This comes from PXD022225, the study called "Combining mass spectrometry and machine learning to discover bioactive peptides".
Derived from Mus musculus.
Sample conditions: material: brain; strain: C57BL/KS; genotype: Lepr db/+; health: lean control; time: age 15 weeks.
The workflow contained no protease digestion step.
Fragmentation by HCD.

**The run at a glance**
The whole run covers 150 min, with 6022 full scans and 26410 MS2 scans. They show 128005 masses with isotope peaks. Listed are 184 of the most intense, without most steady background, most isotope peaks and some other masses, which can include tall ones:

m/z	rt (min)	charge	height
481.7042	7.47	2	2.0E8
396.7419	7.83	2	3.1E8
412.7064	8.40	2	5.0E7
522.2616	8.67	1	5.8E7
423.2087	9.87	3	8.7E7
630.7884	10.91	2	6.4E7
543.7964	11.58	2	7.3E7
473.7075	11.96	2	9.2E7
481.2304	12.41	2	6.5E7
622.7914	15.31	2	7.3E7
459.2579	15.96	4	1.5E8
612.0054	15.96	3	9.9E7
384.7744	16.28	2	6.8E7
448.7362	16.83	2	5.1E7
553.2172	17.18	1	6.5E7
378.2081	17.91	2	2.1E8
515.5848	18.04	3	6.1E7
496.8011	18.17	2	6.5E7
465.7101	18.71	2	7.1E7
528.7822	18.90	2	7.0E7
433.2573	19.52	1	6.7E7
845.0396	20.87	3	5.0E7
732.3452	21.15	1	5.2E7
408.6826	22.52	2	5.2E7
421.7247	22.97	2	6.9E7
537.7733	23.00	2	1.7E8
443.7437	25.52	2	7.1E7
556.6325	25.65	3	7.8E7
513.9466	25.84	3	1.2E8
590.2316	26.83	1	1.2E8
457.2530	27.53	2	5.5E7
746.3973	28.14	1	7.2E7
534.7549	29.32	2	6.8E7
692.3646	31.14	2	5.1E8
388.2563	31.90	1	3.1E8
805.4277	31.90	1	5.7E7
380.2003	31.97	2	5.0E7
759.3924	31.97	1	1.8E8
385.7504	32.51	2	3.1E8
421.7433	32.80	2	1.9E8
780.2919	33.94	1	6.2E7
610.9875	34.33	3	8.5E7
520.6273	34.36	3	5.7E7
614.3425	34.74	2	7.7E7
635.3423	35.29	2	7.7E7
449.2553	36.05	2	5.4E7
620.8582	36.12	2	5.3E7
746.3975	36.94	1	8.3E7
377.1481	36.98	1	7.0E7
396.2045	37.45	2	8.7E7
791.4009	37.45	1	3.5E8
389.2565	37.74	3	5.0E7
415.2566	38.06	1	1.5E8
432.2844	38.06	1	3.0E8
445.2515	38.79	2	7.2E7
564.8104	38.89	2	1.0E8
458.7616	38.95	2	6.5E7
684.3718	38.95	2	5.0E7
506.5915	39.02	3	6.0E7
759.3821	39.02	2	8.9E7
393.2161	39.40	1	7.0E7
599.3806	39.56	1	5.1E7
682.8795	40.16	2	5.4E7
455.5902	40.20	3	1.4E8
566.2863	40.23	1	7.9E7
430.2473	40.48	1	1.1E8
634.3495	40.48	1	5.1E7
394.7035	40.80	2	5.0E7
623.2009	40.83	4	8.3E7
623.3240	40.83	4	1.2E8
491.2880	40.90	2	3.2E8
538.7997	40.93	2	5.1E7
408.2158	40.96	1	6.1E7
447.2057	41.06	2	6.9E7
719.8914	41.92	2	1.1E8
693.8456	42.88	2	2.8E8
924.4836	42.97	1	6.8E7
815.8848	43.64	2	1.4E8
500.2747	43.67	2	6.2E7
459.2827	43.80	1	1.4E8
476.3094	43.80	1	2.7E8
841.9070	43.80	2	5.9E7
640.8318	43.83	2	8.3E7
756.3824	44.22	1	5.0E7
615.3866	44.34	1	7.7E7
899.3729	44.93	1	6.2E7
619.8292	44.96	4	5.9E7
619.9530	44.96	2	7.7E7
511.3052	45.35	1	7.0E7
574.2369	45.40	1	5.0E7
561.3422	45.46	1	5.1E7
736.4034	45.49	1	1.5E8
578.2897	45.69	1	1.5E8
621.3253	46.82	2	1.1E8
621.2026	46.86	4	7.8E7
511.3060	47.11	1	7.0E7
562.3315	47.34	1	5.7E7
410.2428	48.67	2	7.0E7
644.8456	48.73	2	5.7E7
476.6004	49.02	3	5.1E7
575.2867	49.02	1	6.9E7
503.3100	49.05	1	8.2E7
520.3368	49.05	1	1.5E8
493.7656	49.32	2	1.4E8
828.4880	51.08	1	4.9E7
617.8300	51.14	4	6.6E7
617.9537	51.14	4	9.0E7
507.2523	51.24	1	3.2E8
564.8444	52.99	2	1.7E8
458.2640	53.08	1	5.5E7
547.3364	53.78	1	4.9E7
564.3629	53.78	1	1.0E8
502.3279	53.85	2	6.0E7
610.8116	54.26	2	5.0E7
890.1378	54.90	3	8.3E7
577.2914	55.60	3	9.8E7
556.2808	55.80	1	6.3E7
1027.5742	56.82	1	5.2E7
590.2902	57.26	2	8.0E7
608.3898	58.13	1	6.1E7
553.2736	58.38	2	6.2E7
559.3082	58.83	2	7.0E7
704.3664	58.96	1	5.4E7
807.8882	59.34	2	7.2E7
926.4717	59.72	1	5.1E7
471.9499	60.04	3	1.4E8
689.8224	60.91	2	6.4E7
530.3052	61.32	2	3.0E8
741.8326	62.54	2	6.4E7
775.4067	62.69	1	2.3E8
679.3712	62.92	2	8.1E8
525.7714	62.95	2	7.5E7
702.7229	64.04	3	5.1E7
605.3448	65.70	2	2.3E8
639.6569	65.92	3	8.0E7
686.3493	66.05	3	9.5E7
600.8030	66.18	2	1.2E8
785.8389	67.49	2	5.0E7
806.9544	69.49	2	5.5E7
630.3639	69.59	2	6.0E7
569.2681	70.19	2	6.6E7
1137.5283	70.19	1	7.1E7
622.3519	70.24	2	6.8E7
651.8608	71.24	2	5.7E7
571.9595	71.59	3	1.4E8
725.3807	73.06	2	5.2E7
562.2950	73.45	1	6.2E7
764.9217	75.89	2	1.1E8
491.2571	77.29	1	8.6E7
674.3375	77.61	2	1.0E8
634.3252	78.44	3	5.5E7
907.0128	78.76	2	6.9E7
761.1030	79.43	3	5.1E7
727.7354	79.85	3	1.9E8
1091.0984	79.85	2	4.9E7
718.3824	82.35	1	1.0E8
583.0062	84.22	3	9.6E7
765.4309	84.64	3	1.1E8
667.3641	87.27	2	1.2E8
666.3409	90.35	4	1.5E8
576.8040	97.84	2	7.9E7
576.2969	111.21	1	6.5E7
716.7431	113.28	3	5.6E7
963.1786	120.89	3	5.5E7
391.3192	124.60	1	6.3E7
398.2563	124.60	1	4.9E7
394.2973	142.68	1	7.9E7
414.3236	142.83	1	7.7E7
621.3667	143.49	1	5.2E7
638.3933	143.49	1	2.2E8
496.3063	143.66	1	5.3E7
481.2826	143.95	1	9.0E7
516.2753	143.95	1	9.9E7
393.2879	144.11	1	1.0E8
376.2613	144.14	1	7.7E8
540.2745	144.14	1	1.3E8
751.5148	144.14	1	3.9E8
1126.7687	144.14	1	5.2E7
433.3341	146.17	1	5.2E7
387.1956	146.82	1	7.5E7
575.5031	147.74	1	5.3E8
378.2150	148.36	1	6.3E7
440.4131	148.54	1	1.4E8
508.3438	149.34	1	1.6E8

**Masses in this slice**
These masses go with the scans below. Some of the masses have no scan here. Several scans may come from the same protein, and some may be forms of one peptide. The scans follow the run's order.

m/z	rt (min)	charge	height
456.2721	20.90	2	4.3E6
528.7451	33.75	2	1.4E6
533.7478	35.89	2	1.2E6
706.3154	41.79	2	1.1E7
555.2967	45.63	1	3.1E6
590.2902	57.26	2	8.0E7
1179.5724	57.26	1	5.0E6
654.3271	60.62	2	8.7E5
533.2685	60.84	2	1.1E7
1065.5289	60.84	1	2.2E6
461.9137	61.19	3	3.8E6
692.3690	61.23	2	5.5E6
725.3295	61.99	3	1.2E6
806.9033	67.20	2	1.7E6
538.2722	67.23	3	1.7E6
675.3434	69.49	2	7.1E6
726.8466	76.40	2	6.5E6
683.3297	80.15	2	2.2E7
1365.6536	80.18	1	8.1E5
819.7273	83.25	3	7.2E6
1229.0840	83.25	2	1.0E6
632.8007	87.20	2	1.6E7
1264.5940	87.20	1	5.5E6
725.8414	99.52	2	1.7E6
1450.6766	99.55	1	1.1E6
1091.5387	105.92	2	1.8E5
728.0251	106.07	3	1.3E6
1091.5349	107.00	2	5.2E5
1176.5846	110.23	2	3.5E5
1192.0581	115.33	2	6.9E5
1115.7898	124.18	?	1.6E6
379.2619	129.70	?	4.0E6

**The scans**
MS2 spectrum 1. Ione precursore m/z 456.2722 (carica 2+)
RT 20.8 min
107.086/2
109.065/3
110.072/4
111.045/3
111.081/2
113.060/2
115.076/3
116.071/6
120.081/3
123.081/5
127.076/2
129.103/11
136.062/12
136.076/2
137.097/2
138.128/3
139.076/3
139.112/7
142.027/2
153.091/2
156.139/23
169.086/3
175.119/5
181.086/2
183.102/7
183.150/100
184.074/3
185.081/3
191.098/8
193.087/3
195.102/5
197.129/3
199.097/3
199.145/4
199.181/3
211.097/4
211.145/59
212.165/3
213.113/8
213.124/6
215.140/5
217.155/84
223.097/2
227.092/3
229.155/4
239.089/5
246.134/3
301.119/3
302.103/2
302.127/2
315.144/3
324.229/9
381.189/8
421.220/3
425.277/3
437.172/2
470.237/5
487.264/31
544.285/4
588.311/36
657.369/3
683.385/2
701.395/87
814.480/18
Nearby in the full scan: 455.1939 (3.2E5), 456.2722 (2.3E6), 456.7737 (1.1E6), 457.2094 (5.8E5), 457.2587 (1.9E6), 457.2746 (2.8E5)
Assignments: 175.119 is y1 +R | 487.264 is y4 +PSQ | 588.311 is y5 +T | 701.395 is y6 +I | 814.480 is y7 +I | 211.145 is b2 +PI | 324.229 is b3 +I | 425.277 is b4 +T | 470.237 is y4-NH3 | 683.385 is y6-H2O | 183.150 is a2 | 197.129 is IT-H2O internal | 215.140 is IT internal
Rank 1: PIITPSQR - 0.90

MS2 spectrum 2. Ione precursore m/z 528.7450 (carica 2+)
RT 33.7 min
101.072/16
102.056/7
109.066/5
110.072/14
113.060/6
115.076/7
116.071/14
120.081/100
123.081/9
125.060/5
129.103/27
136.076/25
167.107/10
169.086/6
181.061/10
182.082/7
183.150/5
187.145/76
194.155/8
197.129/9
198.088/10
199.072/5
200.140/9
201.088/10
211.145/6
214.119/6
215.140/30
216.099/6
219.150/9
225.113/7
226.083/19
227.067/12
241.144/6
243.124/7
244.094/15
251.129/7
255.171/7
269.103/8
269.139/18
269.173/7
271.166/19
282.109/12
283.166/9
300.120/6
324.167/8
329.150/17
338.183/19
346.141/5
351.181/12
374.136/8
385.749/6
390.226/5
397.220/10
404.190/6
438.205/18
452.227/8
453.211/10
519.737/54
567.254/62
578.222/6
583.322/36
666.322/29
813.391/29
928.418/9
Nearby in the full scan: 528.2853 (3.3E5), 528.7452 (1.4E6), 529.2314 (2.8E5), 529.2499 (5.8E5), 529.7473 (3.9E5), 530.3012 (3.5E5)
Assignments: 182.082 is y1 +Y | 338.183 is y2 +R | 453.211 is y3 +D | 567.254 is y4 +N | 666.322 is y5 +V | 813.391 is y6 +F | 928.418 is y7 +D | 244.094 is b2 +QD | 438.205 is b7 2+ | 226.083 is b2-H2O | 227.067 is b2-NH3 | 374.136 is b3-NH3 | 101.072 is a1 | 216.099 is a2 | 519.737 is precursor-H2O 2+ | 214.119 is VN internal | 120.081 is F immonium | 136.076 is Y immonium
Rank 1: QDFVNDRY - 0.99

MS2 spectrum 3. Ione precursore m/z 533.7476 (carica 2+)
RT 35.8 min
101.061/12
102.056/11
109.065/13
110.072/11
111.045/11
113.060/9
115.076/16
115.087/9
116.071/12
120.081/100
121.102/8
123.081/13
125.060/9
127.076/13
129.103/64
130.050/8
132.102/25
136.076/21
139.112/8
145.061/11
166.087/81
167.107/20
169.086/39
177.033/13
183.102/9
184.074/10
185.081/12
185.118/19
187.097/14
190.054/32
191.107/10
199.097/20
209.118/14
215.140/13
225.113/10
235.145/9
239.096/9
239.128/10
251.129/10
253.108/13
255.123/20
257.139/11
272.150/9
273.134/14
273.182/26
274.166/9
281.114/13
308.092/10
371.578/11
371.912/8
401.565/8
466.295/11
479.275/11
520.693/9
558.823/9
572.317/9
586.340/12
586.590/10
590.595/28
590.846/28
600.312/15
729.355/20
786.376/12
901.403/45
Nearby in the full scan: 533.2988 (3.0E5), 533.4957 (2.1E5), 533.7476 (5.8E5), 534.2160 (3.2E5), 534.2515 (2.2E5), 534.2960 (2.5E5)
Assignments: 166.087 is y1 +F | 281.114 is y2 +D | 600.312 is b5 | 729.355 is b6 +E | 786.376 is b7 +G | 901.403 is b8 +D | 572.317 is a5 | 102.056 is E immonium | 120.081 is F immonium
Rank 1: NDRTIEGDF - 0.75

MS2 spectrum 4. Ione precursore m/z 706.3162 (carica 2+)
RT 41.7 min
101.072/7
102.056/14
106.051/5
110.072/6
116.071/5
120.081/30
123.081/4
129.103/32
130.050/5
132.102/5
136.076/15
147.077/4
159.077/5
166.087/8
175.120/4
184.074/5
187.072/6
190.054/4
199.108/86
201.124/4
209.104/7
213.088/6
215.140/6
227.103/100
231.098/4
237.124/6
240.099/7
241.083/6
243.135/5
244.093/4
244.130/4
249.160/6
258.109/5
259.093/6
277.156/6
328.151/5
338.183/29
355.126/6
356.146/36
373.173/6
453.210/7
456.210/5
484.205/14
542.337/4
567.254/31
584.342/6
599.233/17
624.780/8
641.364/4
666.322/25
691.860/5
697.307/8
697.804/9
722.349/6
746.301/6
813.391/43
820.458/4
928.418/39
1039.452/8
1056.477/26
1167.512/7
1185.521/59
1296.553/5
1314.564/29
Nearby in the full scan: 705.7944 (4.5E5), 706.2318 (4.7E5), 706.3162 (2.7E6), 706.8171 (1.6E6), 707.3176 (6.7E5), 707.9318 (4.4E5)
Compared with scan 2, this peptide measures about 355.14 Da heavier. Shared peaks include that scan's y2, y3, y4, y5, y6 and y7. Shifted by that mass: scan 2's b2 to 599.233 (b5 here).
Assignments: 338.183 is y2 +RY | 453.210 is y3 +D | 567.254 is y4 +N | 666.322 is y5 +V | 813.391 is y6 +F | 928.418 is y7 +D | 1056.477 is y8 +Q | 1185.521 is y9 +E | 1314.564 is y10 +E | 227.103 is b2 +PE | 356.146 is b3 +E | 484.205 is b4 +Q | 599.233 is b5 +D | 746.301 is b6 +F | 1039.452 is y8-NH3 | 1167.512 is y9-H2O | 1296.553 is y10-H2O | 199.108 is a2 | 328.151 is a3 | 456.210 is a4 | 697.307 is precursor-H2O 2+ | 697.804 is precursor-NH3 2+ | 231.098 is EE-CO internal | 240.099 is EQ-H2O internal | 241.083 is EE-H2O internal | 244.093 is QD internal | 258.109 is EQ internal | 259.093 is EE internal | 101.072 is Q immonium | 102.056 is E immonium | 120.081 is F immonium | 136.076 is Y immonium
Rank 1: PEEQDFVNDRY - 0.99

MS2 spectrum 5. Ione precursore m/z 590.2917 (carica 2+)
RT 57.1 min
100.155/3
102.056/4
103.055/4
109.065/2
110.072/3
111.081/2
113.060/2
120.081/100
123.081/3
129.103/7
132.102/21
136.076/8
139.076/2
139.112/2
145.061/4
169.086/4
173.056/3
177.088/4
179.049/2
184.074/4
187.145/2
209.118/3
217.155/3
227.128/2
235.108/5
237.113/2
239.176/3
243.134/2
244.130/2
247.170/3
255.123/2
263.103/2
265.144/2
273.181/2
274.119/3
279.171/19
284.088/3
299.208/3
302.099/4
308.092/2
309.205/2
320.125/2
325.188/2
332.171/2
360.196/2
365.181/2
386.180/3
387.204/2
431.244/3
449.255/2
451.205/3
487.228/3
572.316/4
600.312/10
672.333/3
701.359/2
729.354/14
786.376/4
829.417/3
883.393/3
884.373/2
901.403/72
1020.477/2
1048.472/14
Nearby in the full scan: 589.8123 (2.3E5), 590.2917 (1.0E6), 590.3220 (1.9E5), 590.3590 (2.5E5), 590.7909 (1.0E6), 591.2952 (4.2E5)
Assignments: 132.102 is y1 +L | 279.171 is y2 +F | 386.180 is b3 +NDR | 487.228 is b4 +T | 600.312 is b5 +I | 729.354 is b6 +E | 365.181 is b6 2+ | 786.376 is b7 +G | 901.403 is b8 +D | 451.205 is b8 2+ | 1048.472 is b9 +F | 883.393 is b8-H2O | 884.373 is b8-NH3 | 572.316 is a5 | 701.359 is a6 | 1020.477 is a9 | 145.061 is GD-CO internal | 173.056 is GD internal | 235.108 is DF-CO internal | 243.134 is IE internal | 263.103 is DF internal | 284.088 is EGD-H2O internal | 302.099 is EGD internal | 320.125 is GDF internal | 102.056 is E immonium | 120.081 is F immonium
Rank 1: NDRTIEGDFL - 0.99

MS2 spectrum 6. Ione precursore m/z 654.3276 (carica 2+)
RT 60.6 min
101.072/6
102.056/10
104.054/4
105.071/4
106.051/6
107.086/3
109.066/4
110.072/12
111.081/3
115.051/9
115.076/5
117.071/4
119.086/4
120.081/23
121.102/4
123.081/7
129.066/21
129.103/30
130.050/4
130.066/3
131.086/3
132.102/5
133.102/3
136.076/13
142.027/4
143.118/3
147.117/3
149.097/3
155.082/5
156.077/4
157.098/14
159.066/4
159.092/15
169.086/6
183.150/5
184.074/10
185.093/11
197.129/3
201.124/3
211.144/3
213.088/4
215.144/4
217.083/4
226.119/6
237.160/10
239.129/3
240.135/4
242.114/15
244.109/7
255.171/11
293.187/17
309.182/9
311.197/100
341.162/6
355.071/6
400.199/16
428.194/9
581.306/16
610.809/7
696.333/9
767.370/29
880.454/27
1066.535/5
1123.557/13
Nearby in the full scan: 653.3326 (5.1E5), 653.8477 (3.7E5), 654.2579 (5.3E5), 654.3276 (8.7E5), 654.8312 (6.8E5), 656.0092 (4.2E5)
Assignments: 581.306 is y5 | 696.333 is y6 +D | 767.370 is y7 +A | 880.454 is y8 +L | 1066.535 is y9 +W | 1123.557 is y10 +G | 610.809 is y11 2+ +P | 185.093 is b2 +SP | 242.114 is b3 +G | 428.194 is b4 +W | 157.098 is a2 | 400.199 is a4 | 341.162 is PGW internal | 136.076 is Y immonium | 159.092 is W immonium
Rank 1: SPGWLADGSVRY - 0.99

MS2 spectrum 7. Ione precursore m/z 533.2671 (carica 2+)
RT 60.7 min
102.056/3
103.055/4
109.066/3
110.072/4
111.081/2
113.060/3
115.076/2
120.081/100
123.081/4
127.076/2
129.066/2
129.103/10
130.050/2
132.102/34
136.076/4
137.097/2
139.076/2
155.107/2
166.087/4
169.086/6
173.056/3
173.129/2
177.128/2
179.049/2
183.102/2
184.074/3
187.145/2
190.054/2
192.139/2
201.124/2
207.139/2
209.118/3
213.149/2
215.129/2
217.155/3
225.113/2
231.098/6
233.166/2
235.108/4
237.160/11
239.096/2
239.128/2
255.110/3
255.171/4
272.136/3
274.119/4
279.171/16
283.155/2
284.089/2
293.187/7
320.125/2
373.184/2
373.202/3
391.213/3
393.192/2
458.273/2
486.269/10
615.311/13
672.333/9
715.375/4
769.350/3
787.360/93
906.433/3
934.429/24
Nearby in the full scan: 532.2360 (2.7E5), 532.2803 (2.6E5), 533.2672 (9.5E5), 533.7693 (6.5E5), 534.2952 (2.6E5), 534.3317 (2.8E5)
Compared with scan 5, the neutral mass is about 114.05 Da lighter. Recurring here: that scan's y1 and y2. Moved by the same mass: that scan's b3 to 272.136 (b2 here), b4 to 373.184 (b3 here), b5 to 486.269 (b4 here), b6 to 615.311 (b5 here), b7 to 672.333 (b6 here).
Assignments: 132.102 is y1 +L | 279.171 is y2 +F | 272.136 is b2 +DR | 373.184 is b3 +T | 486.269 is b4 +I | 615.311 is b5 +E | 672.333 is b6 +G | 787.360 is b7 +D | 934.429 is b8 +F | 255.110 is b2-NH3 | 769.350 is b7-H2O | 458.273 is a4 | 906.433 is a8 | 173.056 is GD internal | 320.125 is GDF internal | 102.056 is E immonium | 120.081 is F immonium
Rank 1: DRTIEGDFL - 0.99

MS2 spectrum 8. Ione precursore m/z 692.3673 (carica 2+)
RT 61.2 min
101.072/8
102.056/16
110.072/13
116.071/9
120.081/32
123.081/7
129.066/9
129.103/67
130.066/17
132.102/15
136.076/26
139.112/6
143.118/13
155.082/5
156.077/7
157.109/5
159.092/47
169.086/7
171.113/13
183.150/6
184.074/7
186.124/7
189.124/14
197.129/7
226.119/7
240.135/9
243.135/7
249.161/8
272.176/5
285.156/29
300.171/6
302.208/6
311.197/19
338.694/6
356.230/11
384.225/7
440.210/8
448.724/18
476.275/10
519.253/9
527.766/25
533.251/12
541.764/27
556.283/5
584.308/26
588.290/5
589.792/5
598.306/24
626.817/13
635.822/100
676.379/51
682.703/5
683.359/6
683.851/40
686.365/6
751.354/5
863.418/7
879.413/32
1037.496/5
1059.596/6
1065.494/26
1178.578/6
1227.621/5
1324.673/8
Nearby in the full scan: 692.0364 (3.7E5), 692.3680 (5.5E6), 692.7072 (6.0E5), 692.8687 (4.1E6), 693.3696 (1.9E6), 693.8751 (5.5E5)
Assignments: 132.102 is y1 +L | 189.124 is y2 +G | 302.208 is y3 +I | 1227.621 is y9 | 476.275 is b3 +RYR | 448.724 is b6 2+ +EYQ | 541.764 is b7 2+ +W | 598.306 is b8 2+ +I | 626.817 is b9 2+ +G | 171.113 is y2-H2O | 588.290 is b4-NH3 | 751.354 is b5-NH3 | 879.413 is b6-NH3 | 440.210 is b6-NH3 2+ | 1065.494 is b7-NH3 | 533.251 is b7-NH3 2+ | 1178.578 is b8-NH3 | 589.792 is b8-NH3 2+ | 683.359 is precursor-H2O 2+ | 683.851 is precursor-NH3 2+ | 101.072 is Q immonium | 102.056 is E immonium | 136.076 is Y immonium | 159.092 is W immonium
Rank 1: RYREYQWIGL - 0.99

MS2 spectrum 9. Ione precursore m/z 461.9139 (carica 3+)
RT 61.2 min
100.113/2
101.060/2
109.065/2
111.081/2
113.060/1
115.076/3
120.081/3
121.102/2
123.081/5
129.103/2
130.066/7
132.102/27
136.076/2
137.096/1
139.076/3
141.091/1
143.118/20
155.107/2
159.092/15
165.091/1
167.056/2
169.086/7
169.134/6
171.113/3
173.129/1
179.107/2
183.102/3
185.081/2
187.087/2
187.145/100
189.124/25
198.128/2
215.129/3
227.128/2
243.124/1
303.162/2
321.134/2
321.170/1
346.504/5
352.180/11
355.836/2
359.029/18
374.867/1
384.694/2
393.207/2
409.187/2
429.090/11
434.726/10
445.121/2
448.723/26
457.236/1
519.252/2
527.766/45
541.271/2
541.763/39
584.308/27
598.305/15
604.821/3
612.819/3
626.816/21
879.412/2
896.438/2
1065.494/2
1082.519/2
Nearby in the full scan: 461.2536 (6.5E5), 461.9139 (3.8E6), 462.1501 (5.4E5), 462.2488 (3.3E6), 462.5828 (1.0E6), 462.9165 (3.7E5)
The same neutral mass as scan 8, at another charge and at about the same time. Recurring here: scan 8's b6 2+, b7 2+, b8 2+, b9 2+, y1 and y2.
Assignments: 132.102 is y1 +L | 189.124 is y2 +G | 303.162 is b4 2+ | 384.694 is b5 2+ +Y | 896.438 is b6 +Q | 448.723 is b6 2+ | 1082.519 is b7 +W | 541.763 is b7 2+ | 598.305 is b8 2+ +I | 626.816 is b9 2+ +G | 171.113 is y2-H2O | 879.412 is b6-NH3 | 1065.494 is b7-NH3 | 136.076 is Y immonium | 159.092 is W immonium
Rank 1: RYREYQWIGL - 0.99

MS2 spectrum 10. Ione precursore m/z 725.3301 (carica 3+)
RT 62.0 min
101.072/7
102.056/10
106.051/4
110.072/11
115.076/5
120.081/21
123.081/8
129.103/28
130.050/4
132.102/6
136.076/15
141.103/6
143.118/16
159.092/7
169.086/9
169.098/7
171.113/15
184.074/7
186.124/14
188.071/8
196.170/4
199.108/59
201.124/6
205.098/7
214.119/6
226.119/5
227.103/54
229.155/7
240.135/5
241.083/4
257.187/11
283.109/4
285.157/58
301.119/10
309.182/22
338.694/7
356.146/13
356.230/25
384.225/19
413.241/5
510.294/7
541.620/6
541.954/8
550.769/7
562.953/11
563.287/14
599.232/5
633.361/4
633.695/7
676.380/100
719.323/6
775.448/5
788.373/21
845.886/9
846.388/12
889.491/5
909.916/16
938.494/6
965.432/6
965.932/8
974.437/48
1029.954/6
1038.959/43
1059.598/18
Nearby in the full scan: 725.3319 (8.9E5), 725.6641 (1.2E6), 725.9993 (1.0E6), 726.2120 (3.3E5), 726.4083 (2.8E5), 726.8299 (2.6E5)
Against scan 4, this peptide measures about 762.35 Da heavier. The peaks in common include that scan's b2, b3 and b5.
Assignments: 205.098 is y1 +W | 550.769 is y7 2+ | 788.373 is y11 2+ | 845.886 is y12 2+ +D | 909.916 is y13 2+ +Q | 974.437 is y14 2+ +E | 1038.959 is y15 2+ +E | 227.103 is b2 +PE | 356.146 is b3 +E | 599.232 is b5 +QD | 965.432 is y14-H2O 2+ | 965.932 is y14-NH3 2+ | 1029.954 is y15-H2O 2+ | 199.108 is a2 | 719.323 is precursor-H2O 3+ | 101.072 is Q immonium | 102.056 is E immonium | 120.081 is F immonium | 136.076 is Y immonium | 159.092 is W immonium | 846.388 is y12 2+ M+1
Rank 1: PEEQDFVNDRYREYQW - 0.90

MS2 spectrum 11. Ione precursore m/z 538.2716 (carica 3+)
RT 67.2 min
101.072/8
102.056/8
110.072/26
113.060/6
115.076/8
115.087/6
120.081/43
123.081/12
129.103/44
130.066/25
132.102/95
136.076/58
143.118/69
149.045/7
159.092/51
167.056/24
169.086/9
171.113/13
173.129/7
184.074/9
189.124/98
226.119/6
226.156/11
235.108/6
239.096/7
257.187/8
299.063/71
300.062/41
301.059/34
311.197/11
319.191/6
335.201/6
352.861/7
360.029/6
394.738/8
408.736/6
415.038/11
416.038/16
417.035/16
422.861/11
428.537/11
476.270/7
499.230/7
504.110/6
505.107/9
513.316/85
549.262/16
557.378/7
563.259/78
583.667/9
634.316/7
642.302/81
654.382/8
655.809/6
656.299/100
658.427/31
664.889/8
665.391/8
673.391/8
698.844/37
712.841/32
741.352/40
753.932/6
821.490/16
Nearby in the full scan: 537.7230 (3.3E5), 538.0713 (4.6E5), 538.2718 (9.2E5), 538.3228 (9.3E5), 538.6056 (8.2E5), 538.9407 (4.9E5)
Against scan 8, this peptide measures about 229.07 Da heavier. Recurring here: scan 8's y1 and y2. Moved by the same mass, divided by the ion's charge: that scan's b6 2+ to 563.259 (b8 2+ here), b7 2+ to 656.299 (b9 2+ here), b8 2+ to 712.841 (b10 2+ here), b9 2+ to 741.352 (b11 2+ here).
Assignments: 132.102 is y1 +L | 189.124 is y2 +G | 499.230 is b7 2+ | 563.259 is b8 2+ +Q | 656.299 is b9 2+ +W | 712.841 is b10 2+ +I | 741.352 is b11 2+ +G | 171.113 is y2-H2O | 101.072 is Q immonium | 102.056 is E immonium | 136.076 is Y immonium | 159.092 is W immonium
Rank 1: NDRYREYQWIGL - 0.90

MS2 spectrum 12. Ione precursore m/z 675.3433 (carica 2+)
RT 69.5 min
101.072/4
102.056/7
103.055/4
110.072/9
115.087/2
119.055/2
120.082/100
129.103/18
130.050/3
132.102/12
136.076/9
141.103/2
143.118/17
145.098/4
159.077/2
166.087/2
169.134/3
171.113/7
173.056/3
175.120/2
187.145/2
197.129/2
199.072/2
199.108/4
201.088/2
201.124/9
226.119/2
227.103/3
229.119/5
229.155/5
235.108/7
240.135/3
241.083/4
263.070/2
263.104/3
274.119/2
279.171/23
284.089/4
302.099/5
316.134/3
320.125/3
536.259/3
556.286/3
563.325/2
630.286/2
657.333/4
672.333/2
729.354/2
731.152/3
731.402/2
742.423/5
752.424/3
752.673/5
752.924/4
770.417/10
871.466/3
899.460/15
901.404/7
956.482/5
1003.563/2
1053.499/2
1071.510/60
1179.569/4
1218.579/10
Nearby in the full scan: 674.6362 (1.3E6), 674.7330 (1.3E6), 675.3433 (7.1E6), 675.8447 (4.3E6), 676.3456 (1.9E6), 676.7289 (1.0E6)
Against scan 5, the neutral mass is about 170.10 Da heavier. Shared peaks include that scan's y1 and y2. Moved by the same mass: scan 5's b3 to 556.286 (b5 here), b4 to 657.333 (b6 here), b5 to 770.417 (b7 here), b6 to 899.460 (b8 here), b7 to 956.482 (b9 here).
Assignments: 132.102 is y1 +L | 279.171 is y2 +F | 1179.569 is y10 | 171.113 is b2 +GL | 556.286 is b5 +NDR | 657.333 is b6 +T | 770.417 is b7 +I | 899.460 is b8 +E | 956.482 is b9 +G | 1071.510 is b10 +D | 536.259 is b10 2+ | 1218.579 is b11 +F | 1053.499 is b10-H2O | 143.118 is a2 | 742.423 is a7 | 871.466 is a8 | 173.056 is GD internal | 235.108 is DF-CO internal | 263.104 is DF internal | 284.089 is EGD-H2O internal | 302.099 is EGD internal | 320.125 is GDF internal | 102.056 is E immonium | 120.082 is F immonium
Rank 1: GLNDRTIEGDFL - 0.99

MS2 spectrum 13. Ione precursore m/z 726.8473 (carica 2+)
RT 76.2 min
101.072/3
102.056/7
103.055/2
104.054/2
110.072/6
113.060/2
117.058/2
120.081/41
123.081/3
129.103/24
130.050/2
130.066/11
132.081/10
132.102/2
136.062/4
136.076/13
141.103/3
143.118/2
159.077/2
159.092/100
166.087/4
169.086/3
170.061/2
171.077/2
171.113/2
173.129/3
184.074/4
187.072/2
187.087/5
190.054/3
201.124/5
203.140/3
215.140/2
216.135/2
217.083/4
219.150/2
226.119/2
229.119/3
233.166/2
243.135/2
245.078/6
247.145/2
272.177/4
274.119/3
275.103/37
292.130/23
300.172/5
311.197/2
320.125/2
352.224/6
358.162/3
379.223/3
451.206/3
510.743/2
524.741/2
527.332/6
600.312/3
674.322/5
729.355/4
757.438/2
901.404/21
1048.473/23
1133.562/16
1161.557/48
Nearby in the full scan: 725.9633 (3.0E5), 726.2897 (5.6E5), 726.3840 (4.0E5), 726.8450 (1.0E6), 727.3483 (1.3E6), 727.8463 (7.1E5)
Compared with scan 5, this peptide measures about 273.11 Da heavier. Recurring here: that scan's b5, b6, b8, b8 2+ and b9.
Assignments: 292.130 is y2 +WS | 600.312 is b5 | 729.355 is b6 +E | 901.404 is b8 +GD | 451.206 is b8 2+ | 1048.473 is b9 +F | 524.741 is b9 2+ | 1161.557 is b10 +L | 674.322 is b11 2+ +W | 274.119 is y2-H2O | 1133.562 is a10 | 159.077 is EG-CO internal | 187.072 is EG internal | 215.140 is TI internal | 243.135 is IE internal | 272.177 is LW-CO internal | 300.172 is LW internal | 320.125 is GDF internal | 102.056 is E immonium | 120.081 is F immonium | 159.092 is W immonium
Rank 1: NDRTIEGDFLWS - 0.99

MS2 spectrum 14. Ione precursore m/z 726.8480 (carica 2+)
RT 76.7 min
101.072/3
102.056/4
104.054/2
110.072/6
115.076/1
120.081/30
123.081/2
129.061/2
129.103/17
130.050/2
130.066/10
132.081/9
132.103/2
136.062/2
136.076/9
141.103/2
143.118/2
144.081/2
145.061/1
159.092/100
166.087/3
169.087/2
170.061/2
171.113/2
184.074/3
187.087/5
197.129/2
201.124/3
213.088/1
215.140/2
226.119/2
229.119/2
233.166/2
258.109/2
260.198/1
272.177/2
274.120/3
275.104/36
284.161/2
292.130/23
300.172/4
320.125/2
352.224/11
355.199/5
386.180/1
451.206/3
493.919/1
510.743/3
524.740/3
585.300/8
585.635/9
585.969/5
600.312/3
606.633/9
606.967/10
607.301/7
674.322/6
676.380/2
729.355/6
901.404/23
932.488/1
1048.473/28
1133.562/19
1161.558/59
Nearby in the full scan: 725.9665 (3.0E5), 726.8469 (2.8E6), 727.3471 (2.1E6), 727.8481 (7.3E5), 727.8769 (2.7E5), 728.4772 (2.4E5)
Same precursor as scan 13. Recurring here: that scan's b6, b8, b8 2+, b9, b9 2+, b10, b11 2+ and y2.
Assignments: 292.130 is y2 +WS | 386.180 is b3 +NDR | 600.312 is b5 +TI | 729.355 is b6 +E | 901.404 is b8 +GD | 451.206 is b8 2+ | 1048.473 is b9 +F | 524.740 is b9 2+ | 1161.558 is b10 +L | 674.322 is b11 2+ +W | 274.120 is y2-H2O | 1133.562 is a10 | 197.129 is TI-H2O internal | 215.140 is TI internal | 272.177 is LW-CO internal | 300.172 is LW internal | 320.125 is GDF internal | 102.056 is E immonium | 120.081 is F immonium | 159.092 is W immonium
Rank 1: NDRTIEGDFLWS - 0.99

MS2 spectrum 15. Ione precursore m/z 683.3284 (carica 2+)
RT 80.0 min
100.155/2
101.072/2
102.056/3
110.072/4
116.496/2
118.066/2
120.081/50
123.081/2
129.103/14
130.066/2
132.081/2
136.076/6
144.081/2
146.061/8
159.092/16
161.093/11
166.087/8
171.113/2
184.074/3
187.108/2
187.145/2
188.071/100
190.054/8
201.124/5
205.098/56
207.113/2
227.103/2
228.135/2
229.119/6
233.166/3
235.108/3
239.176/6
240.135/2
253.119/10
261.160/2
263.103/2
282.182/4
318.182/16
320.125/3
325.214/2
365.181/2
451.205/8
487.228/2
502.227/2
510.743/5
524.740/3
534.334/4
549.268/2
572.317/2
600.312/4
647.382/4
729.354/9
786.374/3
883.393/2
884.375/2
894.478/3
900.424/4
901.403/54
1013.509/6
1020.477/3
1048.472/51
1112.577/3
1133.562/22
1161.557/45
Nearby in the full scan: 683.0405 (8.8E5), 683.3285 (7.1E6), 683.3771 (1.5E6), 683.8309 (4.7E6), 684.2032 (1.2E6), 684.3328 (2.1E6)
Against scan 13, the neutral mass is about 87.04 Da lighter. The peaks in common include scan 13's b5, b6, b8, b8 2+, b9, b9 2+ and b10. Moved by the same mass: scan 13's y2 to 205.098 (y1 here).
Assignments: 205.098 is y1 +W | 318.182 is y2 +L | 487.228 is b4 | 600.312 is b5 +I | 729.354 is b6 +E | 365.181 is b6 2+ | 786.374 is b7 +G | 901.403 is b8 +D | 451.205 is b8 2+ | 1048.472 is b9 +F | 524.740 is b9 2+ | 1161.557 is b10 +L | 883.393 is b8-H2O | 884.375 is b8-NH3 | 572.317 is a5 | 1020.477 is a9 | 1133.562 is a10 | 233.166 is FL-CO internal | 235.108 is DF-CO internal | 261.160 is FL internal | 263.103 is DF internal | 320.125 is GDF internal | 102.056 is E immonium | 120.081 is F immonium | 159.092 is W immonium
Rank 1: NDRTIEGDFLW - 0.99

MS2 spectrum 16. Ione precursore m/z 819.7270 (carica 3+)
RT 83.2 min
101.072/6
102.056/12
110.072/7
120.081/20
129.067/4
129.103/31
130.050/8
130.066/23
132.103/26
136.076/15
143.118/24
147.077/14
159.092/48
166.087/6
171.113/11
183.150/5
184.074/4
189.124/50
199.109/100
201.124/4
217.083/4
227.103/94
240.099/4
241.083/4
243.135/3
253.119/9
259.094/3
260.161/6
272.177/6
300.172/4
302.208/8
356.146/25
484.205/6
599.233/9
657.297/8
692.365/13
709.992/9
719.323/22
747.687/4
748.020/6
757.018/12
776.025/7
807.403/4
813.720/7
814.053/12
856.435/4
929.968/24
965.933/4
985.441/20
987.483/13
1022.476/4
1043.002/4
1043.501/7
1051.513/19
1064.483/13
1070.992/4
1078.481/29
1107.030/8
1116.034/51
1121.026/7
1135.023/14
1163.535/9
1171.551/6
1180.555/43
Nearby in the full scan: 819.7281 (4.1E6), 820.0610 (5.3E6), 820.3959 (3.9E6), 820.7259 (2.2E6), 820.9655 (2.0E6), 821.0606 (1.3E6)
Compared with scan 10, this peptide measures about 283.19 Da heavier. Shared peaks include scan 10's b2, b3 and b5. Shifted by that mass, divided by the ion's charge: scan 10's y7 2+ to 692.365 (y10 2+ here), y11 2+ to 929.968 (y14 2+ here), y12 2+ to 987.483 (y15 2+ here), y13 2+ to 1051.513 (y16 2+ here), y14 2+ to 1116.034 (y17 2+ here).
Assignments: 132.103 is y1 +L | 189.124 is y2 +G | 302.208 is y3 +I | 692.365 is y10 2+ | 856.435 is y13 2+ +VND | 929.968 is y14 2+ +F | 987.483 is y15 2+ +D | 1051.513 is y16 2+ +Q | 1116.034 is y17 2+ +E | 1180.555 is y18 2+ +E | 227.103 is b2 +PE | 356.146 is b3 +E | 484.205 is b4 +Q | 599.233 is b5 +D | 985.441 is b15 2+ | 1078.481 is b16 2+ +W | 1135.023 is b17 2+ +I | 1163.535 is b18 2+ +G | 171.113 is y2-H2O | 1043.002 is y16-NH3 2+ | 1107.030 is y17-H2O 2+ | 1171.551 is y18-H2O 2+ | 199.109 is a2 | 813.720 is precursor-H2O 3+ | 814.053 is precursor-NH3 3+ | 241.083 is EE-H2O internal | 259.094 is EE internal | 272.177 is WI-CO internal | 300.172 is WI internal | 101.072 is Q immonium | 102.056 is E immonium | 120.081 is F immonium | 136.076 is Y immonium | 159.092 is W immonium | 1043.501 is y16-NH3 2+ M+1
Rank 1: PEEQDFVNDRYREYQWIGL - 0.99

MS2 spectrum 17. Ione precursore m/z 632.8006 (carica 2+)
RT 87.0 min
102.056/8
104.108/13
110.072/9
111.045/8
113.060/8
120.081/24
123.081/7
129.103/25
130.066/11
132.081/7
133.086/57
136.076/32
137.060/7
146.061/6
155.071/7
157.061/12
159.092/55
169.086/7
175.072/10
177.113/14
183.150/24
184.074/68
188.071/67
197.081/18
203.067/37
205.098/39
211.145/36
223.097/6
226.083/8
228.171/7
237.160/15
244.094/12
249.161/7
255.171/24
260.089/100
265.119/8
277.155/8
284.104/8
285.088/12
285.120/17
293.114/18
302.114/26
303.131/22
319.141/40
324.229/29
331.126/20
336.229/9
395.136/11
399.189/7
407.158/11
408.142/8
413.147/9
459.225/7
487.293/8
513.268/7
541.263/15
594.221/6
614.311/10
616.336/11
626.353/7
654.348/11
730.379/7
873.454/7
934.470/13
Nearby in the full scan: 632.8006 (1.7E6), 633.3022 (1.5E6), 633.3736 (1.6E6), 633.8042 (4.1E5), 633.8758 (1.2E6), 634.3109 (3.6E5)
Assignments: 205.098 is y1 +W | 319.141 is y2 +N | 934.470 is y7 | 203.067 is b2 +SD | 260.089 is b3 +G | 331.126 is b4 +A | 541.263 is b6 +PL | 654.348 is b7 +L | 302.114 is y2-NH3 | 594.221 is y4-NH3 | 175.072 is a2 | 303.131 is a4 | 513.268 is a6 | 626.353 is a7 | 244.094 is DGA internal | 324.229 is PLL internal | 407.158 is YEN internal | 487.293 is PLLY internal | 616.336 is PLLYE internal | 730.379 is PLLYEN internal | 102.056 is E immonium | 136.076 is Y immonium | 159.092 is W immonium
Rank 1: SDGAPLLYENW - 0.99

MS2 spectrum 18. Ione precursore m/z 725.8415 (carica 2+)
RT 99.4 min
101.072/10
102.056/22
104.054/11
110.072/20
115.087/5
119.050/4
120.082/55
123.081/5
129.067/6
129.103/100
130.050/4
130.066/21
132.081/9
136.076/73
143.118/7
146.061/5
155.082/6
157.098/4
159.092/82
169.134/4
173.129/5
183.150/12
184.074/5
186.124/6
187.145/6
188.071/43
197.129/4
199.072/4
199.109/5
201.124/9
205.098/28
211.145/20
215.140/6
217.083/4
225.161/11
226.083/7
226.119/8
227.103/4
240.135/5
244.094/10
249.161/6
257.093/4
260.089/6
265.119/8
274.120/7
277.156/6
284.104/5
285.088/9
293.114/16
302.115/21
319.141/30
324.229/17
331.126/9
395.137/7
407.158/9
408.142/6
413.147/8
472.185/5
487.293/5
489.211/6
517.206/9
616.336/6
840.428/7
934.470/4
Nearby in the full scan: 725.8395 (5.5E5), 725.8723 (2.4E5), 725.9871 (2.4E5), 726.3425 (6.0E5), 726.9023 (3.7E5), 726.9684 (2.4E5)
Compared with scan 17, the neutral mass is about 186.08 Da heavier. Recurring here: scan 17's y1, y2 and y7. Moved by the same mass: scan 17's b4 to 517.206 (b5 here), b7 to 840.428 (b8 here).
Assignments: 205.098 is y1 +W | 319.141 is y2 +N | 934.470 is y7 | 274.120 is b2 +WS | 517.206 is b5 +DGA | 840.428 is b8 +PLL | 302.115 is y2-NH3 | 489.211 is a5 | 226.119 is GAP internal | 244.094 is DGA internal | 260.089 is SDG internal | 324.229 is PLL internal | 331.126 is SDGA internal | 407.158 is YEN internal | 487.293 is PLLY internal | 616.336 is PLLYE internal | 102.056 is E immonium | 136.076 is Y immonium | 159.092 is W immonium
Rank 1: WSDGAPLLYENW - 0.90

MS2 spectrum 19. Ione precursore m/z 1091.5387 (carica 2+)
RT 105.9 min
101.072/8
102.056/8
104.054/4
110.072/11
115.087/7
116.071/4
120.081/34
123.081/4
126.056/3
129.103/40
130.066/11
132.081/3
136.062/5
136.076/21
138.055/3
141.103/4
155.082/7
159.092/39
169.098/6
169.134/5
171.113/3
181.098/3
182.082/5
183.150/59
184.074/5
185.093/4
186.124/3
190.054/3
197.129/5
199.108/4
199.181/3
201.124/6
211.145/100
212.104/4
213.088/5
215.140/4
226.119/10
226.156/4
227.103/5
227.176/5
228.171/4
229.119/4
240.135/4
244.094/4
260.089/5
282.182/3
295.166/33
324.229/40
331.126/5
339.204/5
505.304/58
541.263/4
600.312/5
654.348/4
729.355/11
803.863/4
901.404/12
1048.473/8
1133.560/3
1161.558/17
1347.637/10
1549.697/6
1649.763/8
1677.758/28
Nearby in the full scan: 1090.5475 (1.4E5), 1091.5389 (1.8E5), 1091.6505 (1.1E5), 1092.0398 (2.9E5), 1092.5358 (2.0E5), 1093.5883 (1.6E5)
Against scan 14, this peptide measures about 729.38 Da heavier. The peaks in common include scan 14's b5, b6, b8, b9 and b10.
Assignments: 182.082 is y1 +Y | 295.166 is y2 +L | 505.304 is y4 +PL | 600.312 is b5 | 729.355 is b6 +E | 901.404 is b8 +GD | 1048.473 is b9 +F | 1161.558 is b10 +L | 1347.637 is b11 +W | 1549.697 is b13 +SD | 803.863 is b14 2+ +G | 1677.758 is b15 +A | 1133.560 is a10 | 1649.763 is a15 | 226.119 is GAP internal | 244.094 is DGA internal | 260.089 is SDG internal | 282.182 is APL internal | 324.229 is PLL internal | 331.126 is SDGA internal | 339.204 is GAPL internal | 102.056 is E immonium | 120.081 is F immonium | 136.076 is Y immonium | 159.092 is W immonium
Rank 1: NDRTIEGDFLWSDGAPLLY - 0.99

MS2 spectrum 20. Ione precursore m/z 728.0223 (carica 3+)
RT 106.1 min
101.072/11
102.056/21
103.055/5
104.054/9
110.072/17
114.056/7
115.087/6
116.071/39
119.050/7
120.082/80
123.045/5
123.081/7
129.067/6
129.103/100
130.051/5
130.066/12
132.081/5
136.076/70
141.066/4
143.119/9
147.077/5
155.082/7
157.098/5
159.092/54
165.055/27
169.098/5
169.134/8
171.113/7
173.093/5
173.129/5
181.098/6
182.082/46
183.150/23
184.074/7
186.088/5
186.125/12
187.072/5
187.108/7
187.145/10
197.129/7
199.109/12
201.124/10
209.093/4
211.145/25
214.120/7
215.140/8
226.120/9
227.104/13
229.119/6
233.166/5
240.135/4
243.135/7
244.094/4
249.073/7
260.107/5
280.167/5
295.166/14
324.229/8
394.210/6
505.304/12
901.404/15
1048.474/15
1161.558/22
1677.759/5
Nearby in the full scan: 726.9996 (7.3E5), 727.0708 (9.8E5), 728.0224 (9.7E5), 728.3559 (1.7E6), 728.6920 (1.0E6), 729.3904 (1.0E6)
Same neutral mass as scan 19, at another charge and at about the same time. Recurring here: that scan's b8, b9, b10, b15, y1, y2 and y4.
Assignments: 182.082 is y1 +Y | 295.166 is y2 +L | 505.304 is y4 +PL | 901.404 is b8 | 1048.474 is b9 +F | 1161.558 is b10 +L | 1677.759 is b15 | 226.120 is GAP internal | 244.094 is DGA internal | 324.229 is PLL internal | 102.056 is E immonium | 120.082 is F immonium | 136.076 is Y immonium | 159.092 is W immonium
Rank 1: NDRTIEGDFLWSDGAPLLY - 0.90

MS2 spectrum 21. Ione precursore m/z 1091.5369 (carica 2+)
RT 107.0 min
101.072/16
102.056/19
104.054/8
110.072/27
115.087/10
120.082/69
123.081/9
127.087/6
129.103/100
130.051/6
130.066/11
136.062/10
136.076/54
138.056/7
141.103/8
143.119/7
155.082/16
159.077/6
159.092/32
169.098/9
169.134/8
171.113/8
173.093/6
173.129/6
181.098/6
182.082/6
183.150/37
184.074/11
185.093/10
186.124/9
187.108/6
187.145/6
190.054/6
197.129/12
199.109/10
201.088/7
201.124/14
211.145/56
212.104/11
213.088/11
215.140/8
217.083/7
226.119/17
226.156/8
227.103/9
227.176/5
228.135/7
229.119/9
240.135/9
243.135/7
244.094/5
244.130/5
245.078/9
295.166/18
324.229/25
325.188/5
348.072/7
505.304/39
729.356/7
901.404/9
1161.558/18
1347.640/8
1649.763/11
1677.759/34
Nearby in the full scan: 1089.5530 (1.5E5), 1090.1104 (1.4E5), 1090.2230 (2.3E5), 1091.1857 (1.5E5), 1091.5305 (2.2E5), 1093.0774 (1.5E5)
Same precursor as scan 19. Shared peaks include scan 19's b6, b8, b10, b11, b15, y1, y2 and y4.
Assignments: 182.082 is y1 +Y | 295.166 is y2 +L | 505.304 is y4 +PL | 729.356 is b6 | 901.404 is b8 +GD | 1161.558 is b10 +FL | 1347.640 is b11 +W | 1677.759 is b15 | 1649.763 is a15 | 226.119 is GAP internal | 244.094 is DGA internal | 324.229 is PLL internal | 102.056 is E immonium | 120.082 is F immonium | 136.076 is Y immonium | 159.092 is W immonium
Rank 1: NDRTIEGDFLWSDGAPLLY - 0.90

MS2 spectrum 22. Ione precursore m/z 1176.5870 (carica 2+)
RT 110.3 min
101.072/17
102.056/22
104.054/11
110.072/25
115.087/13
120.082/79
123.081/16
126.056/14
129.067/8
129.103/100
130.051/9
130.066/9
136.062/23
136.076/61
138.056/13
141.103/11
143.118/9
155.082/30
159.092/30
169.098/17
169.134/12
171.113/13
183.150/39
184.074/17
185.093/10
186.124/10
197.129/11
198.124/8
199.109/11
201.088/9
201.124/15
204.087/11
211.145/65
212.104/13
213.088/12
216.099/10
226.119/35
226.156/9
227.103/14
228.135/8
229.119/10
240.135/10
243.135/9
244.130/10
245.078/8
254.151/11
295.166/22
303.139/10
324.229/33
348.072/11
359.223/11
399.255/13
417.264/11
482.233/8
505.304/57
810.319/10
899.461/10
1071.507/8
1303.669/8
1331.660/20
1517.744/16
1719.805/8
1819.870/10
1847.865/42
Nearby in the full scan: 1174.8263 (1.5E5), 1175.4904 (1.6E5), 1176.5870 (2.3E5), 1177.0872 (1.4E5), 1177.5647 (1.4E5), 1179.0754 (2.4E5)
Relative to scan 19, this peptide measures about 170.10 Da heavier. The peaks in common include scan 19's y2 and y4. Shifted by that mass: that scan's b6 to 899.461 (b8 here), b8 to 1071.507 (b10 here), b10 to 1331.660 (b12 here), b11 to 1517.744 (b13 here), b13 to 1719.805 (b15 here).
Assignments: 295.166 is y2 +LY | 505.304 is y4 +PL | 171.113 is b2 +GL | 899.461 is b8 | 1071.507 is b10 +GD | 1331.660 is b12 +FL | 1517.744 is b13 +W | 1719.805 is b15 +SD | 1847.865 is b17 +GA | 143.118 is a2 | 1303.669 is a12 | 1819.870 is a17 | 226.119 is GAP internal | 324.229 is PLL internal | 102.056 is E immonium | 120.082 is F immonium | 136.076 is Y immonium | 159.092 is W immonium
Rank 1: GLNDRTIEGDFLWSDGAPLLY - 0.90

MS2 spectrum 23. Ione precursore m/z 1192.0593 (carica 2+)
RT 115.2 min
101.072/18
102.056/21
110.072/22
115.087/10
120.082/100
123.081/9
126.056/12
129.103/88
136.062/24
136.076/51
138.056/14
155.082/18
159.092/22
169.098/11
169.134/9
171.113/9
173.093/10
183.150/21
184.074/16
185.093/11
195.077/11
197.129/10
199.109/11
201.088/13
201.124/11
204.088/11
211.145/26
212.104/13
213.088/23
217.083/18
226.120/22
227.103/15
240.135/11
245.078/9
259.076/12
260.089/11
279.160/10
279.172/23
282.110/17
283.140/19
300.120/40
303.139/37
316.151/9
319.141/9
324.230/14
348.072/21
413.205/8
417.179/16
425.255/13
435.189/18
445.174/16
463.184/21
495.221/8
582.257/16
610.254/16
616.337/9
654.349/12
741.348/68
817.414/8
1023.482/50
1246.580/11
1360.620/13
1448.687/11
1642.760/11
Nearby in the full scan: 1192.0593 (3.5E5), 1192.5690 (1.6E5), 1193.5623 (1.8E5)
Assignments: 279.172 is y2 +FL | 741.348 is y6 | 1023.482 is y9 +PGQ | 260.089 is b3 +SDG | 654.349 is b7 | 817.414 is b8 +Y | 1246.580 is b11 +ENW | 1360.620 is b12 +N | 1642.760 is b15 +PGQ | 226.120 is GAP internal | 282.110 is PDS-H2O internal | 283.140 is PGQ internal | 300.120 is PDS internal | 324.230 is PLL internal | 463.184 is PDSY internal | 495.221 is PGQPD internal | 582.257 is PGQPDS internal | 610.254 is PDSYF internal | 616.337 is PLLYE internal | 101.072 is Q immonium | 102.056 is E immonium | 120.082 is F immonium | 136.076 is Y immonium | 159.092 is W immonium
Rank 1: SDGAPLLYENWNPGQPDSYFL - 0.90

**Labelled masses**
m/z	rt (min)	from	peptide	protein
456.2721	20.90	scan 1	PIITPSQR	Bcan
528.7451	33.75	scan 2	QDFVNDRY	Bcan
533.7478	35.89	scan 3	NDRTIEGDF (uncertain)	Bcan (or a close relative), if the peptide is right
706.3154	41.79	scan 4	PEEQDFVNDRY	Bcan
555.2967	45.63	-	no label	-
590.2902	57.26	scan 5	NDRTIEGDFL	Bcan
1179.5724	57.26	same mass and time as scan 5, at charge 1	NDRTIEGDFL	Bcan
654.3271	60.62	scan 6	SPGWLADGSVRY	Bcan
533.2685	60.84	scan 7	DRTIEGDFL	Bcan
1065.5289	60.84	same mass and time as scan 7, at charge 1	DRTIEGDFL	Bcan
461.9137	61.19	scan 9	RYREYQWIGL	Bcan
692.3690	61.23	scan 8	RYREYQWIGL	Bcan
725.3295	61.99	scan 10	PEEQDFVNDRYREYQW	Bcan
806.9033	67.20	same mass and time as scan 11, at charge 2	NDRYREYQWIGL	Bcan
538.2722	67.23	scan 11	NDRYREYQWIGL	Bcan
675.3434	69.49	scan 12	GLNDRTIEGDFL	Bcan
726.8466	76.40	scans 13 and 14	NDRTIEGDFLWS	Bcan
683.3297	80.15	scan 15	NDRTIEGDFLW	Bcan
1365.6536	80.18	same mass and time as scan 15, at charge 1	NDRTIEGDFLW	Bcan
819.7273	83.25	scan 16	PEEQDFVNDRYREYQWIGL	Bcan
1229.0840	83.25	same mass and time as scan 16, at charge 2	PEEQDFVNDRYREYQWIGL	Bcan
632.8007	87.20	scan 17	SDGAPLLYENW	Bcan
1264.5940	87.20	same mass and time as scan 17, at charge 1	SDGAPLLYENW	Bcan
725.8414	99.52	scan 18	WSDGAPLLYENW	Bcan
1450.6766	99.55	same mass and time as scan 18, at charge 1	WSDGAPLLYENW	Bcan
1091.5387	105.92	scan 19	NDRTIEGDFLWSDGAPLLY	Bcan
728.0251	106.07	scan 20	NDRTIEGDFLWSDGAPLLY	Bcan
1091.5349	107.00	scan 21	NDRTIEGDFLWSDGAPLLY	Bcan
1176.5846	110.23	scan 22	GLNDRTIEGDFLWSDGAPLLY	Bcan
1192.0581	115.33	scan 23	SDGAPLLYENWNPGQPDSYFL	Bcan
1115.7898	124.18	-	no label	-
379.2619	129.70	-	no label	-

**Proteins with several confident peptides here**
- Scans 1, 2, 4, 5, 6, 7, 8, 9, 10, 11, 12, 13, 14, 15, 16, 17, 18, 19, 20, 21, 22 and 23: 18 peptides of Brevican core protein (Bcan, Q61361). These scans cover residues 301-320 and 705-755 of its 883 residues. Scan 3 may belong here too.